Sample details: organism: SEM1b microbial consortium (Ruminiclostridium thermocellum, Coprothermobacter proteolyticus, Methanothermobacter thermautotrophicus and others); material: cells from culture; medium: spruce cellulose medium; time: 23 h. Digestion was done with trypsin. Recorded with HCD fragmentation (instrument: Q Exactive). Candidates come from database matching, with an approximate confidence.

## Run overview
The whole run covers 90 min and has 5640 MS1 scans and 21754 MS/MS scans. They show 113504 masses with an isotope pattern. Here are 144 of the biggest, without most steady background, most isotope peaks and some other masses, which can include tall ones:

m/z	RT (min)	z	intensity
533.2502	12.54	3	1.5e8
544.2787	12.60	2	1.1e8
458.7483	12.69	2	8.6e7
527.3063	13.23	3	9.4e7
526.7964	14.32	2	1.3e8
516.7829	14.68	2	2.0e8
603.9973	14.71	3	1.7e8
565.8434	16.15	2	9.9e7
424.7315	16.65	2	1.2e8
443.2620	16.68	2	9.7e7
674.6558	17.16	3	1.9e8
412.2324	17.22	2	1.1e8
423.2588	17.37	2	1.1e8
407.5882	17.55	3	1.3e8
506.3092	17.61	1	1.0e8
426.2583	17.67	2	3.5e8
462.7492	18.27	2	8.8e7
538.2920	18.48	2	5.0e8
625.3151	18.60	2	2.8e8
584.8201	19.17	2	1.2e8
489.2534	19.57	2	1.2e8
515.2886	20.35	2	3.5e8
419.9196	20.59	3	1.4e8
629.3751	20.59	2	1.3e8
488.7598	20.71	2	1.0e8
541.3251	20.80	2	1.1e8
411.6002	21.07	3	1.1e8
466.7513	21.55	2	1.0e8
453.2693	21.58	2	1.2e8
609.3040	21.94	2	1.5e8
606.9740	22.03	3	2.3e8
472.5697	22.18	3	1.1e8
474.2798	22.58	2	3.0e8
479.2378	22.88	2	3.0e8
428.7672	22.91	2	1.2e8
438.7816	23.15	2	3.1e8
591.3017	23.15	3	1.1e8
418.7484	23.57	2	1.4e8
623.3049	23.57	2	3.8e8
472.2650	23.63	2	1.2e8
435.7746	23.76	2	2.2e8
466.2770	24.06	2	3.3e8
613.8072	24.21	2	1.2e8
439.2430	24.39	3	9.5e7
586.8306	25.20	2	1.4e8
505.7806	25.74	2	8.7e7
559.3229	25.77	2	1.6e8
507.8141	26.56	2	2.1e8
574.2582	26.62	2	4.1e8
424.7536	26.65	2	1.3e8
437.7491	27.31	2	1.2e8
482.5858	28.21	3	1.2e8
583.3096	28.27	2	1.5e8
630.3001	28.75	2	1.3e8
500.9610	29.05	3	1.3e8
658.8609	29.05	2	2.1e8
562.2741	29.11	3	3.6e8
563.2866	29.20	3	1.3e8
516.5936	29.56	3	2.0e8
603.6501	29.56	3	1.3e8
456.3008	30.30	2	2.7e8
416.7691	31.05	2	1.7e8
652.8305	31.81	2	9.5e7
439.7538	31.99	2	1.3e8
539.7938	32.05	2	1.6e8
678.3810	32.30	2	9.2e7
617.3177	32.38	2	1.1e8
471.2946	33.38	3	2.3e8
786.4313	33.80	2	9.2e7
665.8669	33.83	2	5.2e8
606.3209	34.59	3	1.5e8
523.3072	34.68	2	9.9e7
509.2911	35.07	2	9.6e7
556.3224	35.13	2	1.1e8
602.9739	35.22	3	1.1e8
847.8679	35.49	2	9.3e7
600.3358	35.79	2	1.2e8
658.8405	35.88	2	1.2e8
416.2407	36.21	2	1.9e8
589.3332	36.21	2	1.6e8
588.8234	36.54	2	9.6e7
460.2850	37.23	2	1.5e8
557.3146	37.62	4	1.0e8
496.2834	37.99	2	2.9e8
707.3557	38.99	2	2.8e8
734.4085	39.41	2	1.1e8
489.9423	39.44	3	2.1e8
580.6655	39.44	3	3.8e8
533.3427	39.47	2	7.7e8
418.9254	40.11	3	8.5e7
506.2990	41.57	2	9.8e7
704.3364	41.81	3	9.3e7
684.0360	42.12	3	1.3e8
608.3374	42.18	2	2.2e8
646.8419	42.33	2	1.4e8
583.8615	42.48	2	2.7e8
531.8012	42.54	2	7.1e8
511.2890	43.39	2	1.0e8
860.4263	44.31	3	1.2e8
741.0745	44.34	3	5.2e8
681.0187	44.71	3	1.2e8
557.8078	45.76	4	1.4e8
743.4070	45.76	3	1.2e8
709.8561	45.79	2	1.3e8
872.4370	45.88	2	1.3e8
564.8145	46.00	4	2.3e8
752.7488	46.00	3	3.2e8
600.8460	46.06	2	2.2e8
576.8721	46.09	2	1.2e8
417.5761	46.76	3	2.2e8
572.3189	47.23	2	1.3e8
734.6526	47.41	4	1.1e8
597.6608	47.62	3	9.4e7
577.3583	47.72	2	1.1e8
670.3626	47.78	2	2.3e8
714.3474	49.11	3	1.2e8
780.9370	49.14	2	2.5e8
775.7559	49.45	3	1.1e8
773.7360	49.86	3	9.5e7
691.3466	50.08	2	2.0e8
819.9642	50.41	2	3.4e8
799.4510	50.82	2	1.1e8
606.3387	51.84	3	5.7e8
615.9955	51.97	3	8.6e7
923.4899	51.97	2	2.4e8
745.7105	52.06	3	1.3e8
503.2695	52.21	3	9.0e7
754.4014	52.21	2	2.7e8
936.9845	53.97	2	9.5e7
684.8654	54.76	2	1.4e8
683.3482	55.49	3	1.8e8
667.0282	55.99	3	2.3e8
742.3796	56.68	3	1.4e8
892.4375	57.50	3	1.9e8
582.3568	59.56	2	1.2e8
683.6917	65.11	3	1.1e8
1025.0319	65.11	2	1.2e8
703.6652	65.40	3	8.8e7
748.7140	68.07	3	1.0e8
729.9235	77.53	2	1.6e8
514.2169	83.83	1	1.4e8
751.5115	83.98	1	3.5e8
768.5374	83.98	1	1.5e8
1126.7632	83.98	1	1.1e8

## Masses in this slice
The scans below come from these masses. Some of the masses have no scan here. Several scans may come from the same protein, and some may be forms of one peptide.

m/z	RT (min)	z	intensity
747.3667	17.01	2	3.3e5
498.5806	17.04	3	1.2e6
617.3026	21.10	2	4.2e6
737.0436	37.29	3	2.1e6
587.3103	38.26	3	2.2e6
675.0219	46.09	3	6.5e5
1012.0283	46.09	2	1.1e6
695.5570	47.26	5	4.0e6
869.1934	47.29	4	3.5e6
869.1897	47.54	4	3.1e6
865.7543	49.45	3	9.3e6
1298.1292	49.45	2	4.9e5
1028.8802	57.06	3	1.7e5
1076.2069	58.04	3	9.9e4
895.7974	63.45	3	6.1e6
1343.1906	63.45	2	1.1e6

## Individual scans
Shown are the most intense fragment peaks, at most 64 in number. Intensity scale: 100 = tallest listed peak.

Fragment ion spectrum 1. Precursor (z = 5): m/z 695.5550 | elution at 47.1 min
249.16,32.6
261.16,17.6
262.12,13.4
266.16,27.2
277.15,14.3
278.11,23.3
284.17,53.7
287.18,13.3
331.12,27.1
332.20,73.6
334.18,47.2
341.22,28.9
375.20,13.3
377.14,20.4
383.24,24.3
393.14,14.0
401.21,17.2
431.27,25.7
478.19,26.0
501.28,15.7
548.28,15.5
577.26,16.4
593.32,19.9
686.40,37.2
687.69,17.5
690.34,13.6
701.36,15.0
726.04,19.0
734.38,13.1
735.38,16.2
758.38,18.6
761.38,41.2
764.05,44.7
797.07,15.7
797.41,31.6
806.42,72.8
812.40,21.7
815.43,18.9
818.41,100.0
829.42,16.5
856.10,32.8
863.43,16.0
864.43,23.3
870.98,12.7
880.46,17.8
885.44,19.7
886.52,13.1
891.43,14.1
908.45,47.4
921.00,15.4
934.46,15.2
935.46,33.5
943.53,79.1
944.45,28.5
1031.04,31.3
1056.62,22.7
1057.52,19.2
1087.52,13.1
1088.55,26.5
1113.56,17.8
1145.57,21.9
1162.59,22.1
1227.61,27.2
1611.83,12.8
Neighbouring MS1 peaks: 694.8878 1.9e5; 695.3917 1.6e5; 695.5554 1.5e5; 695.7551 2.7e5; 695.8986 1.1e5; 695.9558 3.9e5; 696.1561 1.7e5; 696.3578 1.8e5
Potential peptides: {"AFIVTDNFLYNN(deam)GYTKPITDKLDEM(ox)GIVHK": 0.95}
Source protein: Aldehyde-alcohol dehydrogenase (Cthe_0423, A3DCI2, Acetivibrio thermocellus)
Annotated peaks: int. LY-CO (249.16); int. FI (261.16); int. NF (262.12); y2-H2O (266.16); int. LY (277.15); int. YN (278.11); y2 (284.17); int. TDN (331.12); b3 (332.20); int. NFL (375.20); int. DNF (377.14); y3 (383.24); int. YNN(deam) (393.14); b4 (431.27); int. TDNF (478.19); y10++ (593.32); y18+++ (687.69); y12++ (701.36); y19+++ (726.04); b7 (761.38); y20+++ (764.05); y14++ (806.42); y7-NH3 (812.40); y21+++ (818.41); y7 (829.42); y22+++ (856.10); a8 (880.46); b8-NH3 (891.43); b8 (908.45); y16++ (921.00); y8 (944.45); y18++ (1031.04); y19++ (1088.55); y20++ (1145.57); y14 (1611.83)

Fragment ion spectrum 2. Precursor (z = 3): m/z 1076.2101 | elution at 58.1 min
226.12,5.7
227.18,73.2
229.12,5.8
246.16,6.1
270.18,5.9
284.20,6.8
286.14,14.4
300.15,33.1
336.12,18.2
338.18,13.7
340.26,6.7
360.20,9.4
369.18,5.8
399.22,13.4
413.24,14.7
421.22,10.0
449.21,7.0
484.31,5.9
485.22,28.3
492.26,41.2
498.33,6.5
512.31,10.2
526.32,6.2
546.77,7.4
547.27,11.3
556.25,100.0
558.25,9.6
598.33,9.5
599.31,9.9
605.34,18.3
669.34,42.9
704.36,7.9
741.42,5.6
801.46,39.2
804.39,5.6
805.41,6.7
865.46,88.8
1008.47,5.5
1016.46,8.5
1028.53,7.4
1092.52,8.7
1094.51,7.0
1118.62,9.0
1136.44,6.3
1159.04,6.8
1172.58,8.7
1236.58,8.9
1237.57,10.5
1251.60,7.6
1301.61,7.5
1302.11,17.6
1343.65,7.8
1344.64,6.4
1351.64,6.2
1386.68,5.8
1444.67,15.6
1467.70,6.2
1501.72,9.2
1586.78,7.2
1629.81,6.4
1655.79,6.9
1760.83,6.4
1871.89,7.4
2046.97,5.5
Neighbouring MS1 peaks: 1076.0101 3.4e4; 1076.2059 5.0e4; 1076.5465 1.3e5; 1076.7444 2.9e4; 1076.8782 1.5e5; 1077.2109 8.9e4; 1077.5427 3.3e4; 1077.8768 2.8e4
Potential peptides: {"ILIGEVTSVDISEEFAHEKLC(triox)PVLAM(ox)YR": 0.40}
Source protein: Aldehyde-alcohol dehydrogenase (Cthe_0423, A3DCI2, Acetivibrio thermocellus), if the peptide is right
Annotated peaks: b2 (227.18); int. EV (229.12); int. LIG (284.20); int. GEV (286.14); int. IGE (300.15); y2 (338.18); b3 (340.26); int. IGEV (399.22); int. LIGE (413.24); y3-CH4SO (421.22); y3 (485.22); y4-CH4SO (492.26); a5 (498.33); b5 (526.32); y4 (556.25); y5-CH4SO (605.34); y5 (669.34); y7-CH4SO (801.46); y7 (865.46); y8 (1016.46); b21-H2O++ (1172.58); y22++ (1301.61); y22++ iso1 (1302.11); y11 (1386.68)

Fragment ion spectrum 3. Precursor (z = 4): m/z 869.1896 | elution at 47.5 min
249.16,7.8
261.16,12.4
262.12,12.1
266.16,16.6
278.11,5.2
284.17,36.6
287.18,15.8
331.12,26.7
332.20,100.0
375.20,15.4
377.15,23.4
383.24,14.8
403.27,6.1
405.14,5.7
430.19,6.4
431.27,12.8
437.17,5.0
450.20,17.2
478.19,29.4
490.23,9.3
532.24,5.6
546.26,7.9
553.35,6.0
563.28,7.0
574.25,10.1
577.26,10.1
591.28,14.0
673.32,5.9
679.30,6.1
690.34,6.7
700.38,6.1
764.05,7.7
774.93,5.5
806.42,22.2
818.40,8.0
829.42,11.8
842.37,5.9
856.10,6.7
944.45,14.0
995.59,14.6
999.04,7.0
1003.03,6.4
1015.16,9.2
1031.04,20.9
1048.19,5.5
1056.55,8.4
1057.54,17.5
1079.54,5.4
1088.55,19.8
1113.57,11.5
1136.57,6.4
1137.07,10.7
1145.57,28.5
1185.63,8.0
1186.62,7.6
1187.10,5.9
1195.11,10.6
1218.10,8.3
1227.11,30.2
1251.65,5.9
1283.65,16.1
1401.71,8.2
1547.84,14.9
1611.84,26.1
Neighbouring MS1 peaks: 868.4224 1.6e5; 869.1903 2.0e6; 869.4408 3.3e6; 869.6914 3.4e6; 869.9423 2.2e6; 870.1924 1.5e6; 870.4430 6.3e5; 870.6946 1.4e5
Same neutral mass as scan 1, in a different charge state and at about the same time. The peaks in common include scan 1's y14, y14++, y18++, y19++, y20++, y20+++, y21+++ and y22+++.
Potential peptides: {"AFIVTDNFLYNN(deam)GYTKPITDKLDEM(ox)GIVHK": 0.95}
Source protein: Aldehyde-alcohol dehydrogenase (Cthe_0423, A3DCI2, Acetivibrio thermocellus)
Annotated peaks: int. FI (261.16); int. NF (262.12); y2-H2O (266.16); int. YN (278.11); y2 (284.17); int. TDN (331.12); b3 (332.20); int. NFL (375.20); int. DNF (377.15); y3 (383.24); a4 (403.27); int. VTDN (430.19); b4 (431.27); int. N(deam)GYT (437.17); int. TDNF (478.19); int. DNFL (490.23); y5 (553.35); y6 (700.38); y20+++ (764.05); y14++ (806.42); y21+++ (818.40); y7 (829.42); y22+++ (856.10); y8 (944.45); y18-CH4SO++ (999.04); y26+++ (1015.16); y18++ (1031.04); y27+++ (1048.19); y19-CH4SO++ (1056.55); y9 (1057.54); y19-H2O++ (1079.54); y19++ (1088.55); y20-CH4SO++ (1113.57); y20-H2O++ (1136.57); y20-NH3++ (1137.07); y20++ (1145.57); y10 (1185.63); y21-CH4SO++ (1195.11); y21-H2O++ (1218.10); y21++ (1227.11); y22-CH4SO++ (1251.65); y22++ (1283.65); y12 (1401.71); y14-CH4SO (1547.84); y14 (1611.84)

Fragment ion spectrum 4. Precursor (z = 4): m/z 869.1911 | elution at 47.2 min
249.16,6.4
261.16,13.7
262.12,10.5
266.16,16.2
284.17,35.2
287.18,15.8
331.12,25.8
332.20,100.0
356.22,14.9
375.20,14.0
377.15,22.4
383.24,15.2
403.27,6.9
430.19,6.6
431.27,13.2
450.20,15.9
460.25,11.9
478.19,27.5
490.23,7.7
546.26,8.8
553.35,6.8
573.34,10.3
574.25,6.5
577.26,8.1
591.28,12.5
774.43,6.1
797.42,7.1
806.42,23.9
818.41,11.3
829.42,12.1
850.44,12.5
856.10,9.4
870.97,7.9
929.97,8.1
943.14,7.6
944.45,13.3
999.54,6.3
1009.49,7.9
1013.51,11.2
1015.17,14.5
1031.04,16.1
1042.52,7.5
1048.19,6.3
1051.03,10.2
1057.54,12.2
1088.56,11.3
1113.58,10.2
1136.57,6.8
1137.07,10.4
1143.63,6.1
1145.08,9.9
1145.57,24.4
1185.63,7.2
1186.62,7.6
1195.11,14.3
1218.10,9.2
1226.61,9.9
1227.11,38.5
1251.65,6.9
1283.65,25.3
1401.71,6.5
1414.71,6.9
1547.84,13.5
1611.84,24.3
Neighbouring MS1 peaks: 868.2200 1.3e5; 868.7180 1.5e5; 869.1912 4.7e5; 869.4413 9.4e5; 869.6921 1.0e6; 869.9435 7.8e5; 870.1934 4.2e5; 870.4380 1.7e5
The same neutral mass as scan 1, at another charge and at about the same time. The peaks in common include that scan's y8, y14, y14++, y18++, y19++, y20++, y21+++ and y22+++.
Potential peptides: {"AFIVTDNFLYNN(deam)GYTKPITDKLDEM(ox)GIVHK": 0.95}
Source protein: Aldehyde-alcohol dehydrogenase (Cthe_0423, A3DCI2, Acetivibrio thermocellus)
Annotated peaks: int. FI (261.16); int. NF (262.12); y2-H2O (266.16); y2 (284.17); int. TDN (331.12); b3 (332.20); int. NFL (375.20); int. DNF (377.15); y3 (383.24); a4 (403.27); int. VTDN (430.19); b4 (431.27); int. TDNF (478.19); int. DNFL (490.23); y5 (553.35); y14-CH4SO++ (774.43); y14-H2O++ (797.42); y14++ (806.42); y21+++ (818.41); y7 (829.42); y22+++ (856.10); y24+++ (943.14); y8 (944.45); y26+++ (1015.17); y18++ (1031.04); y27+++ (1048.19); y9 (1057.54); y19++ (1088.56); y20-CH4SO++ (1113.58); y20-H2O++ (1136.57); y20-NH3++ (1137.07); y20++ (1145.57); y10 (1185.63); y21-CH4SO++ (1195.11); y21-H2O++ (1218.10); y21++ (1227.11); y22-CH4SO++ (1251.65); y22++ (1283.65); y12 (1401.71); y14-CH4SO (1547.84); y14 (1611.84)

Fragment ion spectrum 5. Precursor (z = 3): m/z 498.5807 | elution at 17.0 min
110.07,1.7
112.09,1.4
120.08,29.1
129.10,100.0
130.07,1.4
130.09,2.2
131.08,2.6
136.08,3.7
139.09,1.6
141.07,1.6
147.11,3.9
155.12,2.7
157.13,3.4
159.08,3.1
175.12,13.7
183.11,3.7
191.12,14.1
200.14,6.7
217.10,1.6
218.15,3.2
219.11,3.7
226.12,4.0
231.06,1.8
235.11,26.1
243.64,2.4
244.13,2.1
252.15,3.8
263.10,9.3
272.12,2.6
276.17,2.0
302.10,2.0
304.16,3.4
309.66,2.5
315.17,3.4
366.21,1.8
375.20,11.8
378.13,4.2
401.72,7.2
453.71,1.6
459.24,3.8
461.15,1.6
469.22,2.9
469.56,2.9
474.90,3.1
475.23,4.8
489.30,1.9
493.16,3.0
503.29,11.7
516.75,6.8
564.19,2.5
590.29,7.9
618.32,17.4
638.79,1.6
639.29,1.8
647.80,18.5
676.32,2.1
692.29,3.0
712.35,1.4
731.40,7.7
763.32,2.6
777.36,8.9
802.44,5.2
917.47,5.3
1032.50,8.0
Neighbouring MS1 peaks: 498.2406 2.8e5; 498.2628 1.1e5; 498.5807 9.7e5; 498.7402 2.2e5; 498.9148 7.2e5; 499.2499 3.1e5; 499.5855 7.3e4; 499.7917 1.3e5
Potential peptides: {"AKDFDDALDKAER": 0.99}
Source protein: Aldehyde-alcohol dehydrogenase (Cthe_0423, A3DCI2, Acetivibrio thermocellus)
Annotated peaks: Imm-R-NH3 (112.09); Imm-F (120.08); y1 (175.12); b2-NH3 (183.11); b2 (200.14); int. DD (231.06); int. DF-CO (235.11); y4-NH3++ (243.64); int. KD (244.13); y4++ (252.15); int. DF (263.10); int. DDA (302.10); y2 (304.16); y5++ (309.66); b3 (315.17); y6++ (366.21); y3 (375.20); int. DFD (378.13); y7++ (401.72); y8++ (459.24); y12+++ (474.90); y12+++ iso1 (475.23); int. DFDD (493.16); y4 (503.29); y9++ (516.75); y10++ (590.29); y5 (618.32); y11-H2O++ (638.79); y11-NH3++ (639.29); y11++ (647.80); b6 (692.29); y6 (731.40); b7 (763.32); y7 (802.44); y8 (917.47); y9 (1032.50)

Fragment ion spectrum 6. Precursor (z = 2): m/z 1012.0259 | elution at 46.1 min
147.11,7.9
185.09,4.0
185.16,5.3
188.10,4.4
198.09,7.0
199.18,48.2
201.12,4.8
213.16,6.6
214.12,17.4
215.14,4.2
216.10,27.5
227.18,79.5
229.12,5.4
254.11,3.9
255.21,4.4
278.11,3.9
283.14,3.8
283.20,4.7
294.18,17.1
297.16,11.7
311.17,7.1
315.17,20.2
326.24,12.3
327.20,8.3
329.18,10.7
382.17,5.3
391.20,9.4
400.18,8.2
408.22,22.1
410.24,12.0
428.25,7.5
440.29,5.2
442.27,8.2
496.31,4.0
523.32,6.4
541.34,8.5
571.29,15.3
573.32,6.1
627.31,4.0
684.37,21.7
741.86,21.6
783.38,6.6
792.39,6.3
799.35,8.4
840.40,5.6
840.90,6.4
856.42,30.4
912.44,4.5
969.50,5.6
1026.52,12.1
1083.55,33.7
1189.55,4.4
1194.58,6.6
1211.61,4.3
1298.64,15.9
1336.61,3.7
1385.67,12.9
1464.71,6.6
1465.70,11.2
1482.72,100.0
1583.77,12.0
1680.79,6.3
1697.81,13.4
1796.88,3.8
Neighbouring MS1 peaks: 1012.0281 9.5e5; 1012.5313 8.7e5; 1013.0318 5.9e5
Potential peptides: {"ILVNTPSSQGGIGDLYNFK": 0.90}
Source protein: Aldehyde-alcohol dehydrogenase (Cthe_0423, A3DCI2, Acetivibrio thermocellus)
Annotated peaks: y1 (147.11); int. PS (185.09); int. LV-CO (185.16); int. NT-CO (188.10); int. NT-H2O (198.09); a2 (199.18); int. DL-CO (201.12); int. LV (213.16); int. VN (214.12); int. NT (216.10); b2 (227.18); int. DL (229.12); int. YN (278.11); y2 (294.18); int. VNT-H2O (297.16); int. VNT (315.17); b3 (326.24); int. LVN (327.20); y3-NH3 (391.20); int. NTPS (400.18); y3 (408.22); int. LVNT (428.25); b4 (440.29); b5-H2O (523.32); b5 (541.34); y4 (571.29); y5 (684.37); y14++ (741.86); y15-H2O++ (783.38); y15++ (792.39); y16-H2O++ (840.40); y16-NH3++ (840.90); y7 (856.42); y8 (969.50); y9 (1026.52); y10 (1083.55); y11-NH3 (1194.58); y11 (1211.61); y12 (1298.64); y13 (1385.67); y14-H2O (1464.71); y14-NH3 (1465.70); y14 (1482.72); y15 (1583.77); y16-NH3 (1680.79); y16 (1697.81); y17 (1796.88)

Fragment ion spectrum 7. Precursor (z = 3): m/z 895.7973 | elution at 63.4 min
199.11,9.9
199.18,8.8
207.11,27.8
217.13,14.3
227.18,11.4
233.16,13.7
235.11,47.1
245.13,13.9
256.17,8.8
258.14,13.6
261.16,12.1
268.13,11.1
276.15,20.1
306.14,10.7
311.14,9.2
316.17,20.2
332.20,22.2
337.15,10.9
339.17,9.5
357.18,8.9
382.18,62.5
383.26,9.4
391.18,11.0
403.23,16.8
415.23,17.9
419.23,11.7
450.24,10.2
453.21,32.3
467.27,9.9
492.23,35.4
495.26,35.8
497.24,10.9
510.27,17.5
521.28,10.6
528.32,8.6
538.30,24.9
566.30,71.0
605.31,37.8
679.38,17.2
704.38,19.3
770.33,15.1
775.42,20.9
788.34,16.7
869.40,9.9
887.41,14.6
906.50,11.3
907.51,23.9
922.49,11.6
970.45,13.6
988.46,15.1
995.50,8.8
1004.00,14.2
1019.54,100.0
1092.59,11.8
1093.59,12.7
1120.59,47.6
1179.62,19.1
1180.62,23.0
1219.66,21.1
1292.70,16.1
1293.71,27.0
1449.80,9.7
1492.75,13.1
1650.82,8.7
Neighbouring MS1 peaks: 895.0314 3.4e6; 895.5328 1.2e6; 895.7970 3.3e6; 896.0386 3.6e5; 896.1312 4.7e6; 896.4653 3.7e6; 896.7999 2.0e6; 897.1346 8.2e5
Potential peptides: {"AYFIAIPTSAGTGSEVTPFAVITDEK": 0.99}
Source protein: Aldehyde-alcohol dehydrogenase (Cthe_0423, A3DCI2, Acetivibrio thermocellus)
Annotated peaks: int. PT (199.11); a2 (207.11); int. PF-CO (217.13); int. FI-CO (233.16); b2 (235.11); int. PF (245.13); y2-H2O (258.14); int. FI (261.16); y2 (276.15); int. YF (311.14); int. PFA (316.17); int. FIA (332.20); int. PTSA (357.18); b3 (382.18); y3 (391.18); int. PFAV (415.23); a4 (467.27); y4 (492.23); b4 (495.26); y9++ (510.27); int. PFAVI (528.32); a5 (538.30); b5 (566.30); y5 (605.31); b6 (679.38); y6 (704.38); y7 (775.42); y8 (922.49); y20++ (1004.00); y9 (1019.54); y10 (1120.59); y11 (1219.66); y14 (1492.75); y16 (1650.82)

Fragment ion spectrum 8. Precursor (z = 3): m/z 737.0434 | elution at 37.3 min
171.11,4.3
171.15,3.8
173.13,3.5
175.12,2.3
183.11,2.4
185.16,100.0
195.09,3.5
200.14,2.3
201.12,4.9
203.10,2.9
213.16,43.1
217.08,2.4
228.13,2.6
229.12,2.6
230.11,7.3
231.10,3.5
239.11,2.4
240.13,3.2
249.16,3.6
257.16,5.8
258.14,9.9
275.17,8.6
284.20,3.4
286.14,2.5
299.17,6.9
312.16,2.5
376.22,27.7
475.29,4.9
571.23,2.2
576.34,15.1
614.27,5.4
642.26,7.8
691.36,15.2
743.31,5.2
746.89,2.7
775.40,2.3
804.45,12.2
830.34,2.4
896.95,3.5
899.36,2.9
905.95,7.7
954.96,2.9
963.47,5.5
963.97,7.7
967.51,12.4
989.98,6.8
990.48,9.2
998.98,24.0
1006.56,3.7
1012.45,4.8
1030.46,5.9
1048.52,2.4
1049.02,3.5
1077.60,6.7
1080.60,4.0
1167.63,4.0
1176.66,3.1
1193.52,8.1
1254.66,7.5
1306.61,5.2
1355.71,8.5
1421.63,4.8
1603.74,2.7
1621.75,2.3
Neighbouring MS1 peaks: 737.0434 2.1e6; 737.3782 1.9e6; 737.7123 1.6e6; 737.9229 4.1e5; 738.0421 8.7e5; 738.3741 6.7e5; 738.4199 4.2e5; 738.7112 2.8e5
Potential peptides: {"LVADGGFGHTSSLYIDTVTQK": 0.99}
Source protein: Aldehyde-alcohol dehydrogenase (Cthe_0423, A3DCI2, Acetivibrio thermocellus)
Annotated peaks: int. VA (171.11); int. SL-CO (173.13); int. SL-H2O (183.11); a2 (185.16); int. GH (195.09); int. SL (201.12); b2 (213.16); int. DT (217.08); int. ID (229.12); int. TQ (230.11); int. HT (239.11); y2-H2O (257.16); y2-NH3 (258.14); y2 (275.17); b3 (284.20); int. VAD (286.14); y3 (376.22); y4 (475.29); y5 (576.34); y6 (691.36); y13++ (746.89); y14++ (775.40); y7 (804.45); y17-H2O++ (896.95); y17++ (905.95); y18++ (963.47); y18++ iso1 (963.97); y8 (967.51); y19-H2O++ (989.98); y19-NH3++ (990.48); y19++ (998.98); y20++ (1048.52); y20++ iso1 (1049.02); y9 (1080.60); y10 (1167.63); y11 (1254.66); y12 (1355.71)

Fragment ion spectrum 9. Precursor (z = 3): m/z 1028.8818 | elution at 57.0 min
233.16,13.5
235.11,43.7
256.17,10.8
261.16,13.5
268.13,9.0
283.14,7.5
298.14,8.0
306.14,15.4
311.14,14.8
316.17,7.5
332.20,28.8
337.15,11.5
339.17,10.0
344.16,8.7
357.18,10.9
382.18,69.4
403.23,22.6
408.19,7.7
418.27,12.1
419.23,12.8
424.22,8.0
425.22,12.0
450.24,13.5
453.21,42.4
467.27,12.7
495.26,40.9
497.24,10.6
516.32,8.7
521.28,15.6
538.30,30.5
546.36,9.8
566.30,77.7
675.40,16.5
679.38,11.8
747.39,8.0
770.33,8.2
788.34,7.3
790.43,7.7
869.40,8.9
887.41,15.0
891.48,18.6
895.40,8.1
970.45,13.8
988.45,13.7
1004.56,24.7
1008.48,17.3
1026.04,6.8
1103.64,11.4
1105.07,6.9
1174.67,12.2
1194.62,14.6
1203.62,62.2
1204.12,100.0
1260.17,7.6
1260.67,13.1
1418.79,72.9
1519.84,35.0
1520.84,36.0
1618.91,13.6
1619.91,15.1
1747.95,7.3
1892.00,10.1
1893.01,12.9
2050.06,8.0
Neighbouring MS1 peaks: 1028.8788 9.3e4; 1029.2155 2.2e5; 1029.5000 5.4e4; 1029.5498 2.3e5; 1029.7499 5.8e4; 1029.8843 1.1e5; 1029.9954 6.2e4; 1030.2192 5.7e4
Against scan 7, the neutral mass is about 399.25 Da heavier. Shared peaks include that scan's b2, b3, b4, b5 and b6. Moved by the same mass: scan 7's y2 to 675.40 (y6 here), y3 to 790.43 (y7 here), y4 to 891.48 (y8 here), y5 to 1004.56 (y9 here), y6 to 1103.64 (y10 here).
Potential peptides: {"AYFIAIPTSAGTGSEVTPFAVITDEKTGIK": 0.99}
Source protein: Aldehyde-alcohol dehydrogenase (Cthe_0423, A3DCI2, Acetivibrio thermocellus)
Annotated peaks: int. FI-CO (233.16); b2 (235.11); int. FI (261.16); int. YF-CO (283.14); int. YF (311.14); int. PFA (316.17); int. FIA (332.20); int. PTSA (357.18); b3 (382.18); y4 (418.27); int. YFI (424.22); a4 (467.27); b4 (495.26); a5 (538.30); y5 (546.36); b5 (566.30); y6 (675.40); b6 (679.38); y7 (790.43); y8 (891.48); y9 (1004.56); y10 (1103.64); y11 (1174.67); y24-H2O++ (1194.62); y24++ (1203.62); y24++ iso1 (1204.12); y25++ (1260.17); y25++ iso1 (1260.67); y13 (1418.79); y14 (1519.84); y14 iso1 (1520.84); y15 (1618.91); y15 iso1 (1619.91); y16 (1747.95); y18 (1892.00); y18 iso1 (1893.01); y20 (2050.06)

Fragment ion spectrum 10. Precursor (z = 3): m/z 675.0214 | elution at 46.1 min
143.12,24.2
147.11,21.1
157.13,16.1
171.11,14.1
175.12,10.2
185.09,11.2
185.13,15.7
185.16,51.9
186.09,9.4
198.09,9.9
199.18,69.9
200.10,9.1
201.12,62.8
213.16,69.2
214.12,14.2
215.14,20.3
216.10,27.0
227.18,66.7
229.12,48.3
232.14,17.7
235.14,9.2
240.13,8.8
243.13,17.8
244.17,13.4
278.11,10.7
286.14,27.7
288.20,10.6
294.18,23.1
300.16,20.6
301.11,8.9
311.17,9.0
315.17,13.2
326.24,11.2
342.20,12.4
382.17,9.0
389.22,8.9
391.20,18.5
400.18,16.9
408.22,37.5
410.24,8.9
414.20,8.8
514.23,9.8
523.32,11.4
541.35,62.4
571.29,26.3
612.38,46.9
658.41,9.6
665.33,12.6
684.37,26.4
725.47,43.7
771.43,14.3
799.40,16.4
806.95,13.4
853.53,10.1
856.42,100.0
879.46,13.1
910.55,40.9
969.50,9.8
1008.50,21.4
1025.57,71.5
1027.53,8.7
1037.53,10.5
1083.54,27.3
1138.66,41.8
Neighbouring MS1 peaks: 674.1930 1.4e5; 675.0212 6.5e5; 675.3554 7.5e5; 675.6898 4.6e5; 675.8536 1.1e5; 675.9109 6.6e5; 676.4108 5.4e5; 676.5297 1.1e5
The same neutral mass as scan 6, at another charge and at about the same time. Shared peaks include that scan's y1, y2, y3, y4, y5, y7, y8 and y10.
Potential peptides: {"ILVNTPSSQGGIGDLYNFK": 0.99}
Source protein: Aldehyde-alcohol dehydrogenase (Cthe_0423, A3DCI2, Acetivibrio thermocellus)
Annotated peaks: y1 (147.11); a2 (199.18); b2 (227.18); int. TPS (286.14); y2 (294.18); int. VNT (315.17); b3 (326.24); y3-NH3 (391.20); int. NTPS (400.18); y3 (408.22); int. PSSQGG (514.23); b5-H2O (523.32); y4 (571.29); y5 (684.37); y6 (799.40); y7 (856.42); y8 (969.50); b11-NH3 (1037.53); y10 (1083.54)

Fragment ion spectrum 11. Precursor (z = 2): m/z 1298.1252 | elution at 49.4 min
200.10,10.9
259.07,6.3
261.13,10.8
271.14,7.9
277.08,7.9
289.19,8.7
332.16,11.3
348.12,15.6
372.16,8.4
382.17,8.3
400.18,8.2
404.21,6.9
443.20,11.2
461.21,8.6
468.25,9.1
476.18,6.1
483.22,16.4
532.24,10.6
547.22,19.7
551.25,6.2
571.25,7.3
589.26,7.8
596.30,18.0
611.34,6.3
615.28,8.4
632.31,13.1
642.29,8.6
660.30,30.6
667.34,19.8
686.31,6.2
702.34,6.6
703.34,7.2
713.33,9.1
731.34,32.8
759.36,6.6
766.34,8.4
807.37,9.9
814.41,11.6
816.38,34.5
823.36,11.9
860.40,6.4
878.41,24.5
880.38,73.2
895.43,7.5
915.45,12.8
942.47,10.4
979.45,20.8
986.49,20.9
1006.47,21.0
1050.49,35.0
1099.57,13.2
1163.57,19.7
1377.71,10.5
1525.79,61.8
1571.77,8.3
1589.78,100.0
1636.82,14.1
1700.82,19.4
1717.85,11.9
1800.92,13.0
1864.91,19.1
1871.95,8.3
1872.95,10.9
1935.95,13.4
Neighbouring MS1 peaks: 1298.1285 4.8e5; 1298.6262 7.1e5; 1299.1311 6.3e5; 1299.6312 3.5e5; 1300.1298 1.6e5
Potential peptides: {"AGAAEM(ox)LAFQPDTIIAVGGGSAM(ox)DAAK": 0.99}
Source protein: Aldehyde-alcohol dehydrogenase (Cthe_0423, A3DCI2, Acetivibrio thermocellus)
Annotated peaks: b3 (200.10); int. EM(ox)-H2O (259.07); int. M(ox)L (261.13); b4 (271.14); int. EM(ox) (277.08); y3 (289.19); int. M(ox)LA (332.16); int. AEM(ox) (348.12); b5-H2O (382.17); b5 (400.18); y4 (404.21); int. AEM(ox)L (461.21); b6-CH4SO (483.22); b6 (547.22); y5 (551.25); b7-CH4SO (596.30); int. PDTIIA (611.34); a7 (632.31); b7-H2O (642.29); b7 (660.30); b8-CH4SO (667.34); y8-CH4SO (702.34); a8 (703.34); b8-H2O (713.33); b8 (731.34); y9-CH4SO (759.36); y8 (766.34); b9-CH4SO (814.41); y10-CH4SO (816.38); y9 (823.36); b9-H2O (860.40); b9 (878.41); y10 (880.38); y11-CH4SO (915.45); b10-CH4SO (942.47); y11 (979.45); y12-CH4SO (986.49); b10 (1006.47); y12 (1050.49); y13-CH4SO (1099.57); y13 (1163.57); y15 (1377.71); y17-CH4SO (1525.79); y17-H2O (1571.77); y17 (1589.78); y18-NH3 (1700.82); y18 (1717.85); y19-CH4SO (1800.92); y19 (1864.91); y20-CH4SO (1871.95); y20-CH4SO iso1 (1872.95); y20 (1935.95)

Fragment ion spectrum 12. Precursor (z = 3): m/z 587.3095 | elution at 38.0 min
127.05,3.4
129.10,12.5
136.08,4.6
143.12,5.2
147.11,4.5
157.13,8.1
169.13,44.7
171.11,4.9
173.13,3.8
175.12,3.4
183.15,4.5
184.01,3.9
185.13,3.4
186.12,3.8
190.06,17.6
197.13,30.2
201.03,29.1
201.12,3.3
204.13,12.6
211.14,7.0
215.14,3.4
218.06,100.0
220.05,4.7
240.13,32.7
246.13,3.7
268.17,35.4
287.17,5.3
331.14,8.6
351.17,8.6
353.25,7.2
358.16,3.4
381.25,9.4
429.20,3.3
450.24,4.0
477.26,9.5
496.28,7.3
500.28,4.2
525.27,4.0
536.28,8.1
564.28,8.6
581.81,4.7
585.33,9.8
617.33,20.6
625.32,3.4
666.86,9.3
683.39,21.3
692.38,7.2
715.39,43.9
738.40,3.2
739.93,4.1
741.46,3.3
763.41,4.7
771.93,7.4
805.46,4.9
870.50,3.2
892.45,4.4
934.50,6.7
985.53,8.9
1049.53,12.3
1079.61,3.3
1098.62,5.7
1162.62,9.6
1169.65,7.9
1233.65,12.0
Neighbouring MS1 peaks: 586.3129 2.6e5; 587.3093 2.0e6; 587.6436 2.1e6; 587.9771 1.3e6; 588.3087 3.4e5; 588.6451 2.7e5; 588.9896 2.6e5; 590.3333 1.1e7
Potential peptides: {"GC(cam)LPVALDELKNVM(ox)GK": 0.99}
Source protein: Aldehyde-alcohol dehydrogenase (Cthe_0423, A3DCI2, Acetivibrio thermocellus)
Annotated peaks: y1-H2O (129.10); int. VA-CO (143.12); y1 (147.11); int. AL-CO (157.13); int. PV-CO (169.13); int. VA (171.11); int. LP-CO (183.15); int. AL (185.13); y2-H2O (186.12); a2 (190.06); int. PV (197.13); y2 (204.13); int. LP (211.14); b2 (218.06); int. PVA (268.17); y3-CH4SO (287.17); b3 (331.14); y3 (351.17); int. LDE (358.16); int. LPVA (381.25); int. ALDE (429.20); y4 (450.24); y13+++ (477.26); int. PVALD (496.28); y5-CH4SO (500.28); y9++ (525.27); y5 (564.28); y10++ (581.81); y11-CH4SO++ (585.33); y11++ (617.33); int. PVALDE (625.32); y12++ (666.86); y13-CH4SO++ (683.39); y6 (692.38); y13++ (715.39); y14-CH4SO++ (739.93); y7-CH4SO (741.46); y14-NH3++ (763.41); y14++ (771.93); y7 (805.46); y8-CH4SO (870.50); y8 (934.50); y9-CH4SO (985.53); y9 (1049.53); y10-CH4SO (1098.62); y10 (1162.62); y11-CH4SO (1169.65); y11 (1233.65)

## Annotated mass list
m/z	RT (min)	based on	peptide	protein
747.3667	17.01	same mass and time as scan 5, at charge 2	AKDFDDALDKAER	Aldehyde-alcohol dehydrogenase (A3DCI2)
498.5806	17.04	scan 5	AKDFDDALDKAER	Aldehyde-alcohol dehydrogenase (A3DCI2)
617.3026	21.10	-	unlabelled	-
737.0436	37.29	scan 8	LVADGGFGHTSSLYIDTVTQK	Aldehyde-alcohol dehydrogenase (A3DCI2)
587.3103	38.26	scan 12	GC(cam)LPVALDELKNVM(ox)GK	Aldehyde-alcohol dehydrogenase (A3DCI2)
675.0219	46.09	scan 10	ILVNTPSSQGGIGDLYNFK	Aldehyde-alcohol dehydrogenase (A3DCI2)
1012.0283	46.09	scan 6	ILVNTPSSQGGIGDLYNFK	Aldehyde-alcohol dehydrogenase (A3DCI2)
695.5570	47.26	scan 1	AFIVTDNFLYNN(deam)GYTKPITDKLDEM(ox)GIVHK	Aldehyde-alcohol dehydrogenase (A3DCI2)
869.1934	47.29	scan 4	AFIVTDNFLYNN(deam)GYTKPITDKLDEM(ox)GIVHK	Aldehyde-alcohol dehydrogenase (A3DCI2)
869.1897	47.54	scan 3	AFIVTDNFLYNN(deam)GYTKPITDKLDEM(ox)GIVHK	Aldehyde-alcohol dehydrogenase (A3DCI2)
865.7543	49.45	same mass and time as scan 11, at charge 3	AGAAEM(ox)LAFQPDTIIAVGGGSAM(ox)DAAK	Aldehyde-alcohol dehydrogenase (A3DCI2)
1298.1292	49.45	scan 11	AGAAEM(ox)LAFQPDTIIAVGGGSAM(ox)DAAK	Aldehyde-alcohol dehydrogenase (A3DCI2)
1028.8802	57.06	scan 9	AYFIAIPTSAGTGSEVTPFAVITDEKTGIK	Aldehyde-alcohol dehydrogenase (A3DCI2)
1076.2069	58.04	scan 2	ILIGEVTSVDISEEFAHEKLC(triox)PVLAM(ox)YR (only a guess)	Aldehyde-alcohol dehydrogenase (A3DCI2), if the peptide is right
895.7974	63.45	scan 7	AYFIAIPTSAGTGSEVTPFAVITDEK	Aldehyde-alcohol dehydrogenase (A3DCI2)
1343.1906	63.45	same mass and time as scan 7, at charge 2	AYFIAIPTSAGTGSEVTPFAVITDEK	Aldehyde-alcohol dehydrogenase (A3DCI2)

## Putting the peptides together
- Scans 1, 3, 4, 5, 6, 7, 8, 9, 10, 11 and 12: 8 peptides of Aldehyde-alcohol dehydrogenase (Cthe_0423, A3DCI2, Acetivibrio thermocellus). These scans cover residues 352-385, 400-418, 471-486, 489-518, 534-560 and 597-626 of its 873 residues. Scan 2 may belong here too.